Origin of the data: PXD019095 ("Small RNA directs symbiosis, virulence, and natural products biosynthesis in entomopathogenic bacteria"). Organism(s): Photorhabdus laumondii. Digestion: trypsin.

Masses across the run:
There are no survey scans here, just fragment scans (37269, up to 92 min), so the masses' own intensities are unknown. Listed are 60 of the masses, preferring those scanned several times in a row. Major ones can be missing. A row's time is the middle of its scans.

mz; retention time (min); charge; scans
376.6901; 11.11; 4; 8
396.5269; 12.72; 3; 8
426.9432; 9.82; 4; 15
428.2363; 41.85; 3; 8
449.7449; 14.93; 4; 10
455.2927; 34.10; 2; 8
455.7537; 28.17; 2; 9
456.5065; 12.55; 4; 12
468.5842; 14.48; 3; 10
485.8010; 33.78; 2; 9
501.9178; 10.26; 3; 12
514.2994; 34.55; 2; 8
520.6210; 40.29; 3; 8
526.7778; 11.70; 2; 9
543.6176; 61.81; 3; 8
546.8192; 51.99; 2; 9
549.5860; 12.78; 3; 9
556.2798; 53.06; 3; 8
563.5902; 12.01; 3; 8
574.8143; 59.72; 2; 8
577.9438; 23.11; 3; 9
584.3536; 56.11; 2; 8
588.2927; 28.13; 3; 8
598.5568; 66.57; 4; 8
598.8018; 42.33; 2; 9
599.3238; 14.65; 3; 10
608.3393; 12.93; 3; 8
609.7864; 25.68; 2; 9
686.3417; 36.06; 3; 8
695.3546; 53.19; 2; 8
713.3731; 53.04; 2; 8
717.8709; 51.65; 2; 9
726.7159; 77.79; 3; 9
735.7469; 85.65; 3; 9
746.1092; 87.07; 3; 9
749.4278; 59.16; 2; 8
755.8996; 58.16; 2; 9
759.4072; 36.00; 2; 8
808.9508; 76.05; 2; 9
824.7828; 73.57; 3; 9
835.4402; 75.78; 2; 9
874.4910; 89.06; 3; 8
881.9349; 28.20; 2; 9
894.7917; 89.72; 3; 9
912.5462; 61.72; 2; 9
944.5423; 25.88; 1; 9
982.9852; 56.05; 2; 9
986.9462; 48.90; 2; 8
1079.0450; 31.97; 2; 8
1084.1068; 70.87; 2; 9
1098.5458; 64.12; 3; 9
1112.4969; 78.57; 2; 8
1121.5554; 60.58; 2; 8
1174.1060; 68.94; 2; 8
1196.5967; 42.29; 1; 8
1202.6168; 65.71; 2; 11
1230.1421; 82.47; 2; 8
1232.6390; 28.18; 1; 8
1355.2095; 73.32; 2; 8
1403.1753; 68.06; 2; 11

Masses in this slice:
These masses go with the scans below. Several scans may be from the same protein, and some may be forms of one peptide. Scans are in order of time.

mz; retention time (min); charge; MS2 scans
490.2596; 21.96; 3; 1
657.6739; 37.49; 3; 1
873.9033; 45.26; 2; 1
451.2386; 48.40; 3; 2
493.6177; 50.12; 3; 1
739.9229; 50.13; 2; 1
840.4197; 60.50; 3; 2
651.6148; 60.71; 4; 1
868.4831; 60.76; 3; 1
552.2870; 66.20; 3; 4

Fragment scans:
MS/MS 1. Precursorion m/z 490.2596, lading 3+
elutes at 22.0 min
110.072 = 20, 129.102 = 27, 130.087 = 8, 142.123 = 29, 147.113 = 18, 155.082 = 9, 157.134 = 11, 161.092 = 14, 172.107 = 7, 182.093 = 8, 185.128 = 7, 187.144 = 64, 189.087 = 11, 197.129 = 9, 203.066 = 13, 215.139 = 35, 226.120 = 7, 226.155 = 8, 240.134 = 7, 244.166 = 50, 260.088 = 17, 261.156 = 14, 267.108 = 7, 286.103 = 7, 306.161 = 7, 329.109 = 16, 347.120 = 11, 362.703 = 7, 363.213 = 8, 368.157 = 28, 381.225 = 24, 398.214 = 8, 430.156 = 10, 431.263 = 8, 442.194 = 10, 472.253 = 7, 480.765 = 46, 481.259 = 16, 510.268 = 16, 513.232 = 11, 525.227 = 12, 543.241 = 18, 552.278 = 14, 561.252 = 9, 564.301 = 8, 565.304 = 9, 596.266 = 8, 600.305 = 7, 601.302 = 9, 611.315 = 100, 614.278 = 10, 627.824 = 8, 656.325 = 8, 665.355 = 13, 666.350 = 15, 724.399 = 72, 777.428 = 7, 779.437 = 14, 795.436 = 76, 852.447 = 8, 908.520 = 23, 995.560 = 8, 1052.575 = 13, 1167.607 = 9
Top hit: ITSDGSLAITEHPK
ID confidence: 0.99
From: Glutamate--cysteine ligase (gshA, Q7N7A4)
Labelled peaks: 110.07 Imm-H, 129.10 y1-H2O, 130.09 y1-NH3, 147.11 y1, 157.13 internal LA-CO, 161.09 internal TS-CO, 185.13 internal LA, 187.14 a2, 189.09 internal TS, 197.13 b2-H2O, 203.07 internal SD, 215.14 b2, 226.16 y2-H2O, 244.17 y2, 260.09 internal SDG, 267.11 internal EH, 306.16 y5++, 347.12 internal SDGS, 362.70 y6++, 363.21 y3-H2O, 368.16 internal TEH, 381.23 y3, 510.27 y4, 543.24 b6-H2O, 561.25 b6, 611.32 y5, 627.82 y12++, 656.33 b7-H2O, 724.40 y6, 777.43 y7-H2O, 795.44 y7, 908.52 y8, 995.56 y9, 1052.58 y10, 1167.61 y11

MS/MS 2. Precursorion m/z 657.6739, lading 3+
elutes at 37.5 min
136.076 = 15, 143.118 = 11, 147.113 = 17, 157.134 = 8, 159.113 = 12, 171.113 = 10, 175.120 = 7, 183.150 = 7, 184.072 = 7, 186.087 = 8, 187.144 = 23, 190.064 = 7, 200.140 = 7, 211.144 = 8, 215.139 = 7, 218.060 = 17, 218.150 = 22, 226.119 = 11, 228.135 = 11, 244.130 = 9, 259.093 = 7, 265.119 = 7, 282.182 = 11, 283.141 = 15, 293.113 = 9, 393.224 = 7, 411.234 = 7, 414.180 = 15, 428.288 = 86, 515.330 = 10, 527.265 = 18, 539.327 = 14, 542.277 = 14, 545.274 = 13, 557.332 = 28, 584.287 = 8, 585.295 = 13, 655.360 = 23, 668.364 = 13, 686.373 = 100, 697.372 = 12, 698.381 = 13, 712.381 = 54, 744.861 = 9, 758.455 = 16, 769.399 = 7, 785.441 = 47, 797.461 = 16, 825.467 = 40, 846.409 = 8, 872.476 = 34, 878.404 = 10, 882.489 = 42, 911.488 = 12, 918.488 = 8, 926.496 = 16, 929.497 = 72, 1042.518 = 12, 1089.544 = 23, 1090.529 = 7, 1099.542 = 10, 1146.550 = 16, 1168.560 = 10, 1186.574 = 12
Top hit: KPGQMIGLGC[+57.0215]GSVEEPLAK
ID confidence: 0.99
From: Glutamate--cysteine ligase (gshA, Q7N7A4)
Labelled peaks: 143.12 internal IG-CO, 147.11 y1, 171.11 internal IG, 183.15 internal PL-CO, 186.09 internal GQ, 190.06 internal GC[+57.0215]-CO, 200.14 y2-H2O, 211.14 internal PL, 218.06 internal GC[+57.0215], 218.15 y2, 226.12 internal GSV-H2O, 228.14 internal GLG, 244.13 internal GSV, 259.09 internal EE, 282.18 internal PLA, 283.14 internal PGQ, 393.22 y7++, 411.23 b4, 414.18 internal PGQM, 428.29 y4, 527.27 internal PGQMI, 542.28 b5, 557.33 y5, 584.29 internal PGQMIG, 655.36 b6, 668.36 y6-H2O, 686.37 y6, 712.38 b7, 785.44 y7, 797.46 a8, 825.47 b8, 872.48 y8, 882.49 b9, 911.49 y9-H2O, 929.50 y9, 1042.52 b10, 1099.54 b11, 1146.55 y11, 1168.56 b12-H2O, 1186.57 b12

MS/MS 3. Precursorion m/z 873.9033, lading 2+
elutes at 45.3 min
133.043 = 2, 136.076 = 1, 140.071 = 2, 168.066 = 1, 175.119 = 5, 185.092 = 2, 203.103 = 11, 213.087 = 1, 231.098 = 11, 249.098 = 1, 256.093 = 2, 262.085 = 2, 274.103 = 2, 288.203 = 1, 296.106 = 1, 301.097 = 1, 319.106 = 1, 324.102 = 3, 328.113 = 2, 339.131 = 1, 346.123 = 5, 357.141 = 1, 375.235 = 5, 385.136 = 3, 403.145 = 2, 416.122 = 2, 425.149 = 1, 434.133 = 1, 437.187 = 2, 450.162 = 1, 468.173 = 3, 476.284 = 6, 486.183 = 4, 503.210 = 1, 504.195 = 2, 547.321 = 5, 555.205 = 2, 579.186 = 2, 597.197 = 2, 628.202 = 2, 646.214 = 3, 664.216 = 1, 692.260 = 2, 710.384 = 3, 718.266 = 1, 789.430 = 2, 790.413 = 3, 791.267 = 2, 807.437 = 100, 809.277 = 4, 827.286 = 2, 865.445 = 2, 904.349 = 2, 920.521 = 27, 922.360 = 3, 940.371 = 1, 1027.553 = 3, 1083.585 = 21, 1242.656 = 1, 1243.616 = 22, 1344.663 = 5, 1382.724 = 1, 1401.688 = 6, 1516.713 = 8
Top hit: TEDGTC[+57.0215]YLPYATSLR
ID confidence: 0.99
From: Glutamate--cysteine ligase (gshA, Q7N7A4)
Labelled peaks: 133.04 Imm-C(cam), 136.08 Imm-Y, 175.12 y1, 203.10 a2, 213.09 b2-H2O, 231.10 b2, 256.09 internal DGT-H2O, 262.09 internal TC[+57.0215], 274.10 internal DGT, 288.20 y2, 296.11 internal C[+57.0215]Y-CO, 301.10 internal GTC[+57.0215]-H2O, 319.11 internal GTC[+57.0215], 324.10 internal C[+57.0215]Y, 328.11 b3-H2O, 346.12 b3, 375.24 y3, 385.14 b4-H2O, 403.15 b4, 425.15 internal TC[+57.0215]Y, 434.13 internal DGTC[+57.0215], 437.19 internal C[+57.0215]YL, 476.28 y4, 486.18 b5-H2O, 504.20 b5, 547.32 y5, 646.21 b6-H2O, 710.38 y6, 789.43 y7-H2O, 790.41 y7-NH3, 807.44 y7, 809.28 b7-H2O, 827.29 b7, 920.52 y8, 922.36 b8-H2O, 940.37 b8, 1083.59 y9, 1243.62 y10, 1344.66 y11, 1401.69 y12, 1516.71 y13

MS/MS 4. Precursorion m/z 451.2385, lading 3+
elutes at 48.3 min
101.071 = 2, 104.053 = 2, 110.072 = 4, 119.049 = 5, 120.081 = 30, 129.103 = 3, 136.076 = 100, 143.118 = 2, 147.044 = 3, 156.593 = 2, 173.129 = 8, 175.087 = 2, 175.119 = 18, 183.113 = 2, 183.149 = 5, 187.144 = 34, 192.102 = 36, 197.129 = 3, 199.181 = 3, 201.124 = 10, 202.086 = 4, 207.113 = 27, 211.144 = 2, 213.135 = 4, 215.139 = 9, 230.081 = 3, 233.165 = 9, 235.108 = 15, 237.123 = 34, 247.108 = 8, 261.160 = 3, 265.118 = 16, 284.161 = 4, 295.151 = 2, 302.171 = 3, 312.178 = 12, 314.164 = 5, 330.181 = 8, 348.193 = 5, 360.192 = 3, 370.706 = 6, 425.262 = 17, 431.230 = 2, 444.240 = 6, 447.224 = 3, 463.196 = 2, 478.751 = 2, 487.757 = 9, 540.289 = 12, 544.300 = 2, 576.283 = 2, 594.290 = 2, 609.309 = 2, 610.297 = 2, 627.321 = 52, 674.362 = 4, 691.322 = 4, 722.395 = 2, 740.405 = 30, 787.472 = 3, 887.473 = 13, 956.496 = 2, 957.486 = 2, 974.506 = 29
Top hit: YTISFLSDIHR
ID confidence: 0.99
From: Glutamate--cysteine ligase (gshA, Q7N7A4)
Labelled peaks: 110.07 Imm-H, 120.08 Imm-F, 136.08 Imm-Y, 156.59 y2++, 173.13 internal IS-CO, 175.12 y1, 183.11 internal IS-H2O, 187.14 internal TI-CO, 197.13 internal TI-H2O, 201.12 internal IS, 207.11 internal SF-CO, 213.14 y3++, 215.14 internal TI, 233.17 internal FL-CO, 235.11 internal SF, 237.12 a2, 247.11 b2-H2O, 261.16 internal FL, 265.12 b2, 284.16 internal TIS-H2O, 295.15 y2-NH3, 302.17 internal TIS, 312.18 y2, 314.16 y5++, 330.18 internal ISF-H2O, 348.19 internal ISF, 360.19 b3-H2O, 370.71 y6++, 425.26 y3, 444.24 y7++, 447.22 b4-H2O, 478.75 y8-H2O++, 487.76 y8++, 540.29 y4, 544.30 y9++, 594.29 b5-H2O, 609.31 y5-H2O, 610.30 y5-NH3, 627.32 y5, 722.40 y6-H2O, 740.41 y6, 887.47 y7, 956.50 y8-H2O, 957.49 y8-NH3, 974.51 y8

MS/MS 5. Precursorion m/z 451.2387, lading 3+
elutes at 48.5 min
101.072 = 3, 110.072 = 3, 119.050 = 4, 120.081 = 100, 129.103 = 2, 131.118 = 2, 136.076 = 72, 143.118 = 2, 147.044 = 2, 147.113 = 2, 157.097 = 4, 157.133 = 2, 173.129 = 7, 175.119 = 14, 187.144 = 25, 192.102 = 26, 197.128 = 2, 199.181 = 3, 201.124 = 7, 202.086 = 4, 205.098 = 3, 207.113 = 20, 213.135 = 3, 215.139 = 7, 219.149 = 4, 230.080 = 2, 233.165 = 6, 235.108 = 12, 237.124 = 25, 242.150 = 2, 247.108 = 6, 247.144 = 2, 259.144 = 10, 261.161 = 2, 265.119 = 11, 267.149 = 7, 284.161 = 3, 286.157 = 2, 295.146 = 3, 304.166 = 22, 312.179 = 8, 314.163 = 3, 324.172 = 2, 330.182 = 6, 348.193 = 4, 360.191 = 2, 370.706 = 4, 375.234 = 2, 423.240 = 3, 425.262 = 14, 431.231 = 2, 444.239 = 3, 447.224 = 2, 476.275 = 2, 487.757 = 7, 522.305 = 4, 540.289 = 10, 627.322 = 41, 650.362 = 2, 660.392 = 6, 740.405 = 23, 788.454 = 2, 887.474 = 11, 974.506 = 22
The same precursor as scan 4 and at about the same time. Recurring here: scan 4's y5, y5++, y6, y6++, y7, y7++, y8 and y8++.
Top hit: YTISFLSDIHR
ID confidence: 0.99
From: Glutamate--cysteine ligase (gshA, Q7N7A4)
Labelled peaks: 110.07 Imm-H, 120.08 Imm-F, 136.08 Imm-Y, 173.13 internal IS-CO, 175.12 y1, 187.14 internal TI-CO, 197.13 internal TI-H2O, 201.12 internal IS, 207.11 internal SF-CO, 213.14 y3++, 215.14 internal TI, 233.17 internal FL-CO, 235.11 internal SF, 237.12 a2, 247.11 b2-H2O, 261.16 internal FL, 265.12 b2, 312.18 y2, 314.16 y5++, 330.18 internal ISF-H2O, 348.19 internal ISF, 360.19 b3-H2O, 370.71 y6++, 425.26 y3, 444.24 y7++, 447.22 b4-H2O, 487.76 y8++, 540.29 y4, 627.32 y5, 740.41 y6, 887.47 y7, 974.51 y8

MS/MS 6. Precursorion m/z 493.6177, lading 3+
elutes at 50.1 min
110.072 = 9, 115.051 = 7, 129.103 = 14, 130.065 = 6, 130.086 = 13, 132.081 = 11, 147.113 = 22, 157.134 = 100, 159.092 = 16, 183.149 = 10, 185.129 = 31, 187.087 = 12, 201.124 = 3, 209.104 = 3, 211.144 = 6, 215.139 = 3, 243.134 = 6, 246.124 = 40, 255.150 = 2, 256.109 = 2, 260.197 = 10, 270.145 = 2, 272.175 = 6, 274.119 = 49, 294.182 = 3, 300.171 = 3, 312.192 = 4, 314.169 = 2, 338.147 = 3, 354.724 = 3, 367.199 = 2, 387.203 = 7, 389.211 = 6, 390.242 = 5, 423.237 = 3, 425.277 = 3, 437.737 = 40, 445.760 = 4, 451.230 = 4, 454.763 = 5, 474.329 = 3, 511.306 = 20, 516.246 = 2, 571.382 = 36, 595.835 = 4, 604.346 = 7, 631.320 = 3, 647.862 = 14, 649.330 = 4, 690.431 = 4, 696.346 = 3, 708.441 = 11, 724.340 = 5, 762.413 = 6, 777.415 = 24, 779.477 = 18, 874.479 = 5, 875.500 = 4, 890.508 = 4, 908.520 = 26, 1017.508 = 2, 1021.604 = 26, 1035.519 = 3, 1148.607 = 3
Top hit: ALSWLEAHPTILK
ID confidence: 0.99
From: Glutamate--cysteine ligase (gshA, Q7N7A4)
Labelled peaks: 110.07 Imm-H, 129.10 y1-H2O, 130.09 y1-NH3, 147.11 y1, 157.13 a2, 159.09 Imm-W, 185.13 b2, 201.12 internal LS, 209.10 internal AH, 215.14 internal TI, 243.13 internal LE, 246.12 internal SW-CO, 256.11 internal SW-H2O, 260.20 y2, 272.18 internal WL-CO, 274.12 internal SW, 294.18 internal PTI-H2O, 300.17 internal WL, 312.19 internal PTI, 314.17 internal LEA, 338.15 internal EAH, 354.72 y6++, 387.20 internal LSW, 390.24 y7++, 425.28 internal PTIL, 445.76 y8-H2O++, 451.23 internal LEAH, 454.76 y8++, 474.33 y4, 511.31 y9++, 516.25 internal SWLE, 571.38 y5, 595.84 y10-NH3++, 604.35 y10++, 647.86 y11++, 690.43 y6-H2O, 708.44 y6, 779.48 y7, 890.51 y8-H2O, 908.52 y8, 1021.60 y9

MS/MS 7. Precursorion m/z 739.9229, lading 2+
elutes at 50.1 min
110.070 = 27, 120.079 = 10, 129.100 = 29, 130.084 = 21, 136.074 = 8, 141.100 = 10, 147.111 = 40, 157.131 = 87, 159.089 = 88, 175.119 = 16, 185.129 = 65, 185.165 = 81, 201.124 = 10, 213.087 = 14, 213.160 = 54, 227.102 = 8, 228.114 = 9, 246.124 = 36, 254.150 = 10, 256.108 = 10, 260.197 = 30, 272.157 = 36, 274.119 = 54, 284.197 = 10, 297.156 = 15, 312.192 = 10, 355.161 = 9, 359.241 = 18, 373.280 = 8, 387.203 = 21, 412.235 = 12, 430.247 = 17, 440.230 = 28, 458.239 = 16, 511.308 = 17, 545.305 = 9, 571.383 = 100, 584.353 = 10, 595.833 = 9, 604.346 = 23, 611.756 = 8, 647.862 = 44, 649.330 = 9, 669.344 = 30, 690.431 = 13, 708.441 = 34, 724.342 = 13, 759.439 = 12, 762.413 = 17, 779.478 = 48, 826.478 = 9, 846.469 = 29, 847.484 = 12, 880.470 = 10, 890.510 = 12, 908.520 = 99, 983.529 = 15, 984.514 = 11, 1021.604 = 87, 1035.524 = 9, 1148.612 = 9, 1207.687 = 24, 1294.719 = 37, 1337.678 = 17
Same neutral mass as scan 6, at another charge and at about the same time. The peaks in common include scan 6's y5, y6, y7, y8, y9, y9++, y10++ and y11++.
Top hit: ALSWLEAHPTILK
ID confidence: 0.99
From: Glutamate--cysteine ligase (gshA, Q7N7A4)
Labelled peaks: 110.07 Imm-H, 129.10 y1-H2O, 130.08 y1-NH3, 147.11 y1, 157.13 a2, 159.09 Imm-W, 185.13 b2, 201.12 internal LS, 246.12 internal SW-CO, 254.15 b3-H2O, 256.11 internal SW-H2O, 260.20 y2, 272.16 b3, 274.12 internal SW, 312.19 internal PTI, 373.28 y3, 387.20 internal LSW, 430.25 a4, 440.23 b4-H2O, 458.24 b4, 511.31 y9++, 571.38 y5, 595.83 y10-NH3++, 604.35 y10++, 647.86 y11++, 690.43 y6-H2O, 708.44 y6, 779.48 y7, 890.51 y8-H2O, 908.52 y8, 1021.60 y9, 1207.69 y10, 1294.72 y11
Another precursor seems to contribute: VIAPDLWGHGNSEELPEQHSTLADLAR, 4+, precursor 739.62. Ions: 175.12 y1, 213.16 b2, 284.20 b3, 359.24 y3, 545.31 y5, 759.44 y7, 846.47 y8, 983.53 y9, 1337.68 y12

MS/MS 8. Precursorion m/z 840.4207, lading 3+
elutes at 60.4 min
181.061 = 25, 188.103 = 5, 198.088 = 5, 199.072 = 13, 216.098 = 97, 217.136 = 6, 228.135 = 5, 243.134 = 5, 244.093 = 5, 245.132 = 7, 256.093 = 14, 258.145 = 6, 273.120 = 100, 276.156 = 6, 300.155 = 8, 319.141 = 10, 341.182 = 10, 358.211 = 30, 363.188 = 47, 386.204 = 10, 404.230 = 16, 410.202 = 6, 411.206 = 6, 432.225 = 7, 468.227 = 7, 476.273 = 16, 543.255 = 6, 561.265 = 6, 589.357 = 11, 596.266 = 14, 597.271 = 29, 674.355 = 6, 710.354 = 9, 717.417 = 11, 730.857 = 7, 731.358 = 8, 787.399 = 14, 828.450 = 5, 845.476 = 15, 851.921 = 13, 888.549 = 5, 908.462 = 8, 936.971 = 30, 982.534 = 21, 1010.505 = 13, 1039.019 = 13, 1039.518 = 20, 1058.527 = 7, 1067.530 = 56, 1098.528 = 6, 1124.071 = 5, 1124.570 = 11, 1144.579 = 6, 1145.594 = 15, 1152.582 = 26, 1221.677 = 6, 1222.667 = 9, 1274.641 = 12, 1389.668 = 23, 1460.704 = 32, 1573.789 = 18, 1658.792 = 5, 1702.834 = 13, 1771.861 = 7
Top hit: SQGIGGFGLELADEYHQQLISEK
ID confidence: 0.99
From: Glutamate--cysteine ligase (gshA, Q7N7A4)
Labelled peaks: 188.10 a2, 198.09 b2-H2O, 199.07 b2-NH3, 216.10 b2, 228.14 internal GIG, 243.13 internal LE, 256.09 b3-NH3, 258.15 y2-H2O, 273.12 b3, 276.16 y2, 300.16 internal GLE, 319.14 internal GGFG, 358.21 a4, 363.19 y3, 386.20 b4, 476.27 y4, 589.36 y5, 717.42 y6, 730.86 y12++, 731.36 y12++ M+1, 787.40 y13++, 828.45 y7-NH3, 845.48 y7, 851.92 y14++, 908.46 y15++, 936.97 y16++, 982.53 y8, 1010.51 y17++, 1039.02 y18++, 1039.52 y18++ M+1, 1058.53 y19-H2O++, 1067.53 y19++, 1124.07 y20++, 1124.57 y20++ M+1, 1145.59 y9, 1152.58 y21++, 1274.64 y10, 1389.67 y11, 1460.70 y12, 1573.79 y13, 1702.83 y14

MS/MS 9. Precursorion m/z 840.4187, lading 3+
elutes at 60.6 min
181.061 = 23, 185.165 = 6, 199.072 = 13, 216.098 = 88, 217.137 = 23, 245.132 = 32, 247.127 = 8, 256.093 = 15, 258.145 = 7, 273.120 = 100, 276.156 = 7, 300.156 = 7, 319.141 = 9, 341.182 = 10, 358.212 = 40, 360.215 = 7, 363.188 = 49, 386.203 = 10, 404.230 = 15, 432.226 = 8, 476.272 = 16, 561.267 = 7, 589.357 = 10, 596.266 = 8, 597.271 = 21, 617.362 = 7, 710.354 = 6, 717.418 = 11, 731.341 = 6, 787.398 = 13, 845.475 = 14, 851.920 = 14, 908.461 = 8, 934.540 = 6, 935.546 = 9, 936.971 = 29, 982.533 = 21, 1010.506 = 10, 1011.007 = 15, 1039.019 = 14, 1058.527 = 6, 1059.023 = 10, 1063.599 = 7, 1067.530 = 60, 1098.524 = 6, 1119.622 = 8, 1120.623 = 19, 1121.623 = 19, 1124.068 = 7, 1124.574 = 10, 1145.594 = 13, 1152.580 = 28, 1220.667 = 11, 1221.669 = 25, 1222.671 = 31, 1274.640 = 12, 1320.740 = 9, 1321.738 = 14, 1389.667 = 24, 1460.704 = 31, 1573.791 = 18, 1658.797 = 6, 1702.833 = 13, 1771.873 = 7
Same precursor as scan 8 and at about the same time. Shared peaks include scan 8's y14++, y15++, y16++, y17++, y18++, y19++, y20++ and y21++.
Top hit: SQGIGGFGLELADEYHQQLISEK
ID confidence: 0.99
From: Glutamate--cysteine ligase (gshA, Q7N7A4)
Labelled peaks: 199.07 b2-NH3, 216.10 b2, 256.09 b3-NH3, 258.15 y2-H2O, 273.12 b3, 276.16 y2, 300.16 internal GLE, 319.14 internal GGFG, 358.21 a4, 363.19 y3, 386.20 b4, 476.27 y4, 589.36 y5, 717.42 y6, 787.40 y13++, 845.48 y7, 851.92 y14++, 908.46 y15++, 936.97 y16++, 982.53 y8, 1010.51 y17++, 1011.01 y17++ M+1, 1039.02 y18++, 1058.53 y19-H2O++, 1059.02 y19-NH3++, 1067.53 y19++, 1124.07 y20++, 1124.57 y20++ M+1, 1145.59 y9, 1152.58 y21++, 1274.64 y10, 1389.67 y11, 1460.70 y12, 1573.79 y13, 1702.83 y14

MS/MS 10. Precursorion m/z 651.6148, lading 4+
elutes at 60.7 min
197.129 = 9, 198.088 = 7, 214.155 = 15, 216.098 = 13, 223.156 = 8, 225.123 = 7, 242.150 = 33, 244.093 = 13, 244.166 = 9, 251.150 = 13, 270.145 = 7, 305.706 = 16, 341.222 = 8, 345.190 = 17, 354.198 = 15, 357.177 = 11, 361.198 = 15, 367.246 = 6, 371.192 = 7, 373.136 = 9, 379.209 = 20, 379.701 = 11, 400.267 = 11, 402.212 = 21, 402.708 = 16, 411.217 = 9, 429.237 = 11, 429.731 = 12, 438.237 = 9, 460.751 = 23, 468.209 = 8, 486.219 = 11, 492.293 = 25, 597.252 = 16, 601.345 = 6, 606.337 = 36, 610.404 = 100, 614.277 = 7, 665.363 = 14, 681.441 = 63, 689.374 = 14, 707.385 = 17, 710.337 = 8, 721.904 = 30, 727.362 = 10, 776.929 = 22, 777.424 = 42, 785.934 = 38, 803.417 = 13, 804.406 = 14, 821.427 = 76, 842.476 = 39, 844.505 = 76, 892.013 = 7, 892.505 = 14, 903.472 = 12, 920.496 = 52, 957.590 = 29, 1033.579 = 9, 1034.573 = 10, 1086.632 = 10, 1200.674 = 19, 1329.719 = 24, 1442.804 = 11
Top hit: HIQLNTNVLQIENELYAPIRPK
ID confidence: 0.99
From: Glutamate--cysteine ligase (gshA, Q7N7A4)
Labelled peaks: 198.09 internal NT-H2O, 214.16 internal IQ-CO, 216.10 internal NT, 223.16 a2, 242.15 internal IQ, 244.09 internal EN, 244.17 y2, 251.15 b2, 305.71 y5++, 341.22 y6++, 345.19 b6-H2O++, 354.20 b6++, 357.18 internal IEN, 361.20 b3-H2O, 367.25 internal PIR, 371.19 internal QIE, 373.14 internal ENE, 379.21 b3, 400.27 y3, 402.21 b7-H2O++, 402.71 b7-NH3++, 411.22 b7++, 460.75 b8++, 486.22 internal IENE, 492.29 b4, 606.34 b5, 610.40 y5, 665.36 y11++, 681.44 y6, 689.37 b6-H2O, 707.39 b6, 721.90 y12++, 776.93 y13-H2O++, 777.42 y13-NH3++, 785.93 y13++, 803.42 b7-H2O, 804.41 b7-NH3, 821.43 b7, 842.48 y14++, 844.51 y7, 892.01 y15++, 892.51 a8, 903.47 b8-NH3, 920.50 b8, 957.59 y8, 1033.58 b9, 1034.57 b9 M+1, 1086.63 y9, 1200.67 y10, 1329.72 y11, 1442.80 y12

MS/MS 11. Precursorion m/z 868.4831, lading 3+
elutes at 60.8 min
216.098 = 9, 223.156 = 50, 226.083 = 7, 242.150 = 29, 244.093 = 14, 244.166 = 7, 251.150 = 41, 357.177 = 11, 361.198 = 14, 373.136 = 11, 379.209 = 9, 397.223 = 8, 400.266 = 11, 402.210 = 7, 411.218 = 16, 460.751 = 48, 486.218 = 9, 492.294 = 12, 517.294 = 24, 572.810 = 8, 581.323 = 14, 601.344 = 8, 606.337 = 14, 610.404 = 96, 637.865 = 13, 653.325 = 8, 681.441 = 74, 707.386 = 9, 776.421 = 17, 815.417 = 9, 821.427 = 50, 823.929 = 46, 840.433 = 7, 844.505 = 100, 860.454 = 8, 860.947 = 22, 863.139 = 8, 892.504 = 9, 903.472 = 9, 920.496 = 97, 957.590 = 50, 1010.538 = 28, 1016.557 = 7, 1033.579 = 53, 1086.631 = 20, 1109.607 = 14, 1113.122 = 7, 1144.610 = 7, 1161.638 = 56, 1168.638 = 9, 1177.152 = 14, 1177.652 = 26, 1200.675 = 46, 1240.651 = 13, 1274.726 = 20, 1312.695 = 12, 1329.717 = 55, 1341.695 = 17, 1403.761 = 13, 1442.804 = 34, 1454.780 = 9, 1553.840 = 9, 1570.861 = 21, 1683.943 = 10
Same neutral mass as scan 10, at another charge and at about the same time. The peaks in common include that scan's y5, y6, y7, y8, y9, y10, y11 and y12.
Top hit: HIQLNTNVLQIENELYAPIRPK
ID confidence: 0.99
From: Glutamate--cysteine ligase (gshA, Q7N7A4)
Labelled peaks: 216.10 internal NT, 223.16 a2, 226.08 internal EN-H2O, 242.15 internal IQ, 244.09 internal EN, 244.17 y2, 251.15 b2, 357.18 internal IEN, 361.20 b3-H2O, 373.14 internal ENE, 379.21 b3, 400.27 y3, 402.21 b7-H2O++, 411.22 b7++, 460.75 b8++, 486.22 internal IENE, 492.29 b4, 517.29 b9++, 572.81 b10-NH3++, 581.32 b10++, 606.34 b5, 610.40 y5, 637.87 b11++, 681.44 y6, 707.39 b6, 815.42 b14-NH3++, 821.43 b7, 823.93 b14++, 844.51 y7, 892.50 a8, 903.47 b8-NH3, 920.50 b8, 957.59 y8, 1016.56 b9-NH3, 1033.58 b9, 1086.63 y9, 1113.12 y19++, 1144.61 b10-NH3, 1161.64 b10, 1168.64 y20-NH3++, 1177.15 y20++, 1177.65 y20++ M+1, 1200.68 y10, 1274.73 b11, 1312.70 y11-NH3, 1329.72 y11, 1403.76 b12, 1442.80 y12, 1553.84 y13-NH3, 1570.86 y13, 1683.94 y14
Another precursor seems to contribute: WPLTMVGLDLTHQAR, 2+, precursor 869.46. Ions: 397.22 b3, 840.43 y7, 1010.54 y9, 1109.61 y10, 1240.65 y11, 1341.70 y12, 1454.78 y13

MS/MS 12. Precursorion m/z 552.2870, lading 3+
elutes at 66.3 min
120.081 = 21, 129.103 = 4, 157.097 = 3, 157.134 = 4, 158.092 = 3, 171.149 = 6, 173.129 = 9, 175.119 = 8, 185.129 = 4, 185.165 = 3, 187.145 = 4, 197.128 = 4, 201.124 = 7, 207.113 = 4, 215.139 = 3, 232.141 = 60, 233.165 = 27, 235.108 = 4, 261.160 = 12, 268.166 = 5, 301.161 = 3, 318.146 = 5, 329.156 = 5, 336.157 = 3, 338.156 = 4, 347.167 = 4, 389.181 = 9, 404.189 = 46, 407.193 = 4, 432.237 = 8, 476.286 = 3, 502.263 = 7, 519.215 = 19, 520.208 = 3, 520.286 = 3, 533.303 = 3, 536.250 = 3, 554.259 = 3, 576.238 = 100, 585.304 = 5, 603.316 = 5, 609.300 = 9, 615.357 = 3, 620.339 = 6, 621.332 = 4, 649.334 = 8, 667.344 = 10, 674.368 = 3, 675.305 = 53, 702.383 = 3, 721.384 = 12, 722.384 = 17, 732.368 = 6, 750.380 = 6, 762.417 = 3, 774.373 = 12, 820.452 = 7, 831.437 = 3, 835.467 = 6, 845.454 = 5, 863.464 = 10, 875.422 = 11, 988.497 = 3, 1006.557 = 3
Top hit: unidentified

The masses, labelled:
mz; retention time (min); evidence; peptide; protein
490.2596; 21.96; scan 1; ITSDGSLAITEHPK; gshA
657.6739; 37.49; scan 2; KPGQMIGLGC[+57.0215]GSVEEPLAK; gshA
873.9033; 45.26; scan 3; TEDGTC[+57.0215]YLPYATSLR; gshA
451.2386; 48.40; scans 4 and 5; YTISFLSDIHR; gshA
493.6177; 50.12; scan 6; ALSWLEAHPTILK; gshA
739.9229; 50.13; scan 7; ALSWLEAHPTILK; gshA
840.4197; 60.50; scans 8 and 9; SQGIGGFGLELADEYHQQLISEK; gshA
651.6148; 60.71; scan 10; HIQLNTNVLQIENELYAPIRPK; gshA
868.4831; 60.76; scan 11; HIQLNTNVLQIENELYAPIRPK; gshA
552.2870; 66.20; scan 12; not assigned; -

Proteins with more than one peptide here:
- Scans 1, 2, 3, 4, 5, 6, 7, 8, 9, 10 and 11: 7 peptides of Glutamate--cysteine ligase (gshA, Q7N7A4). These scans cover residues 8-20, 33-46, 78-88, 221-235, 285-306, 386-404 and 456-478 of its 519 residues.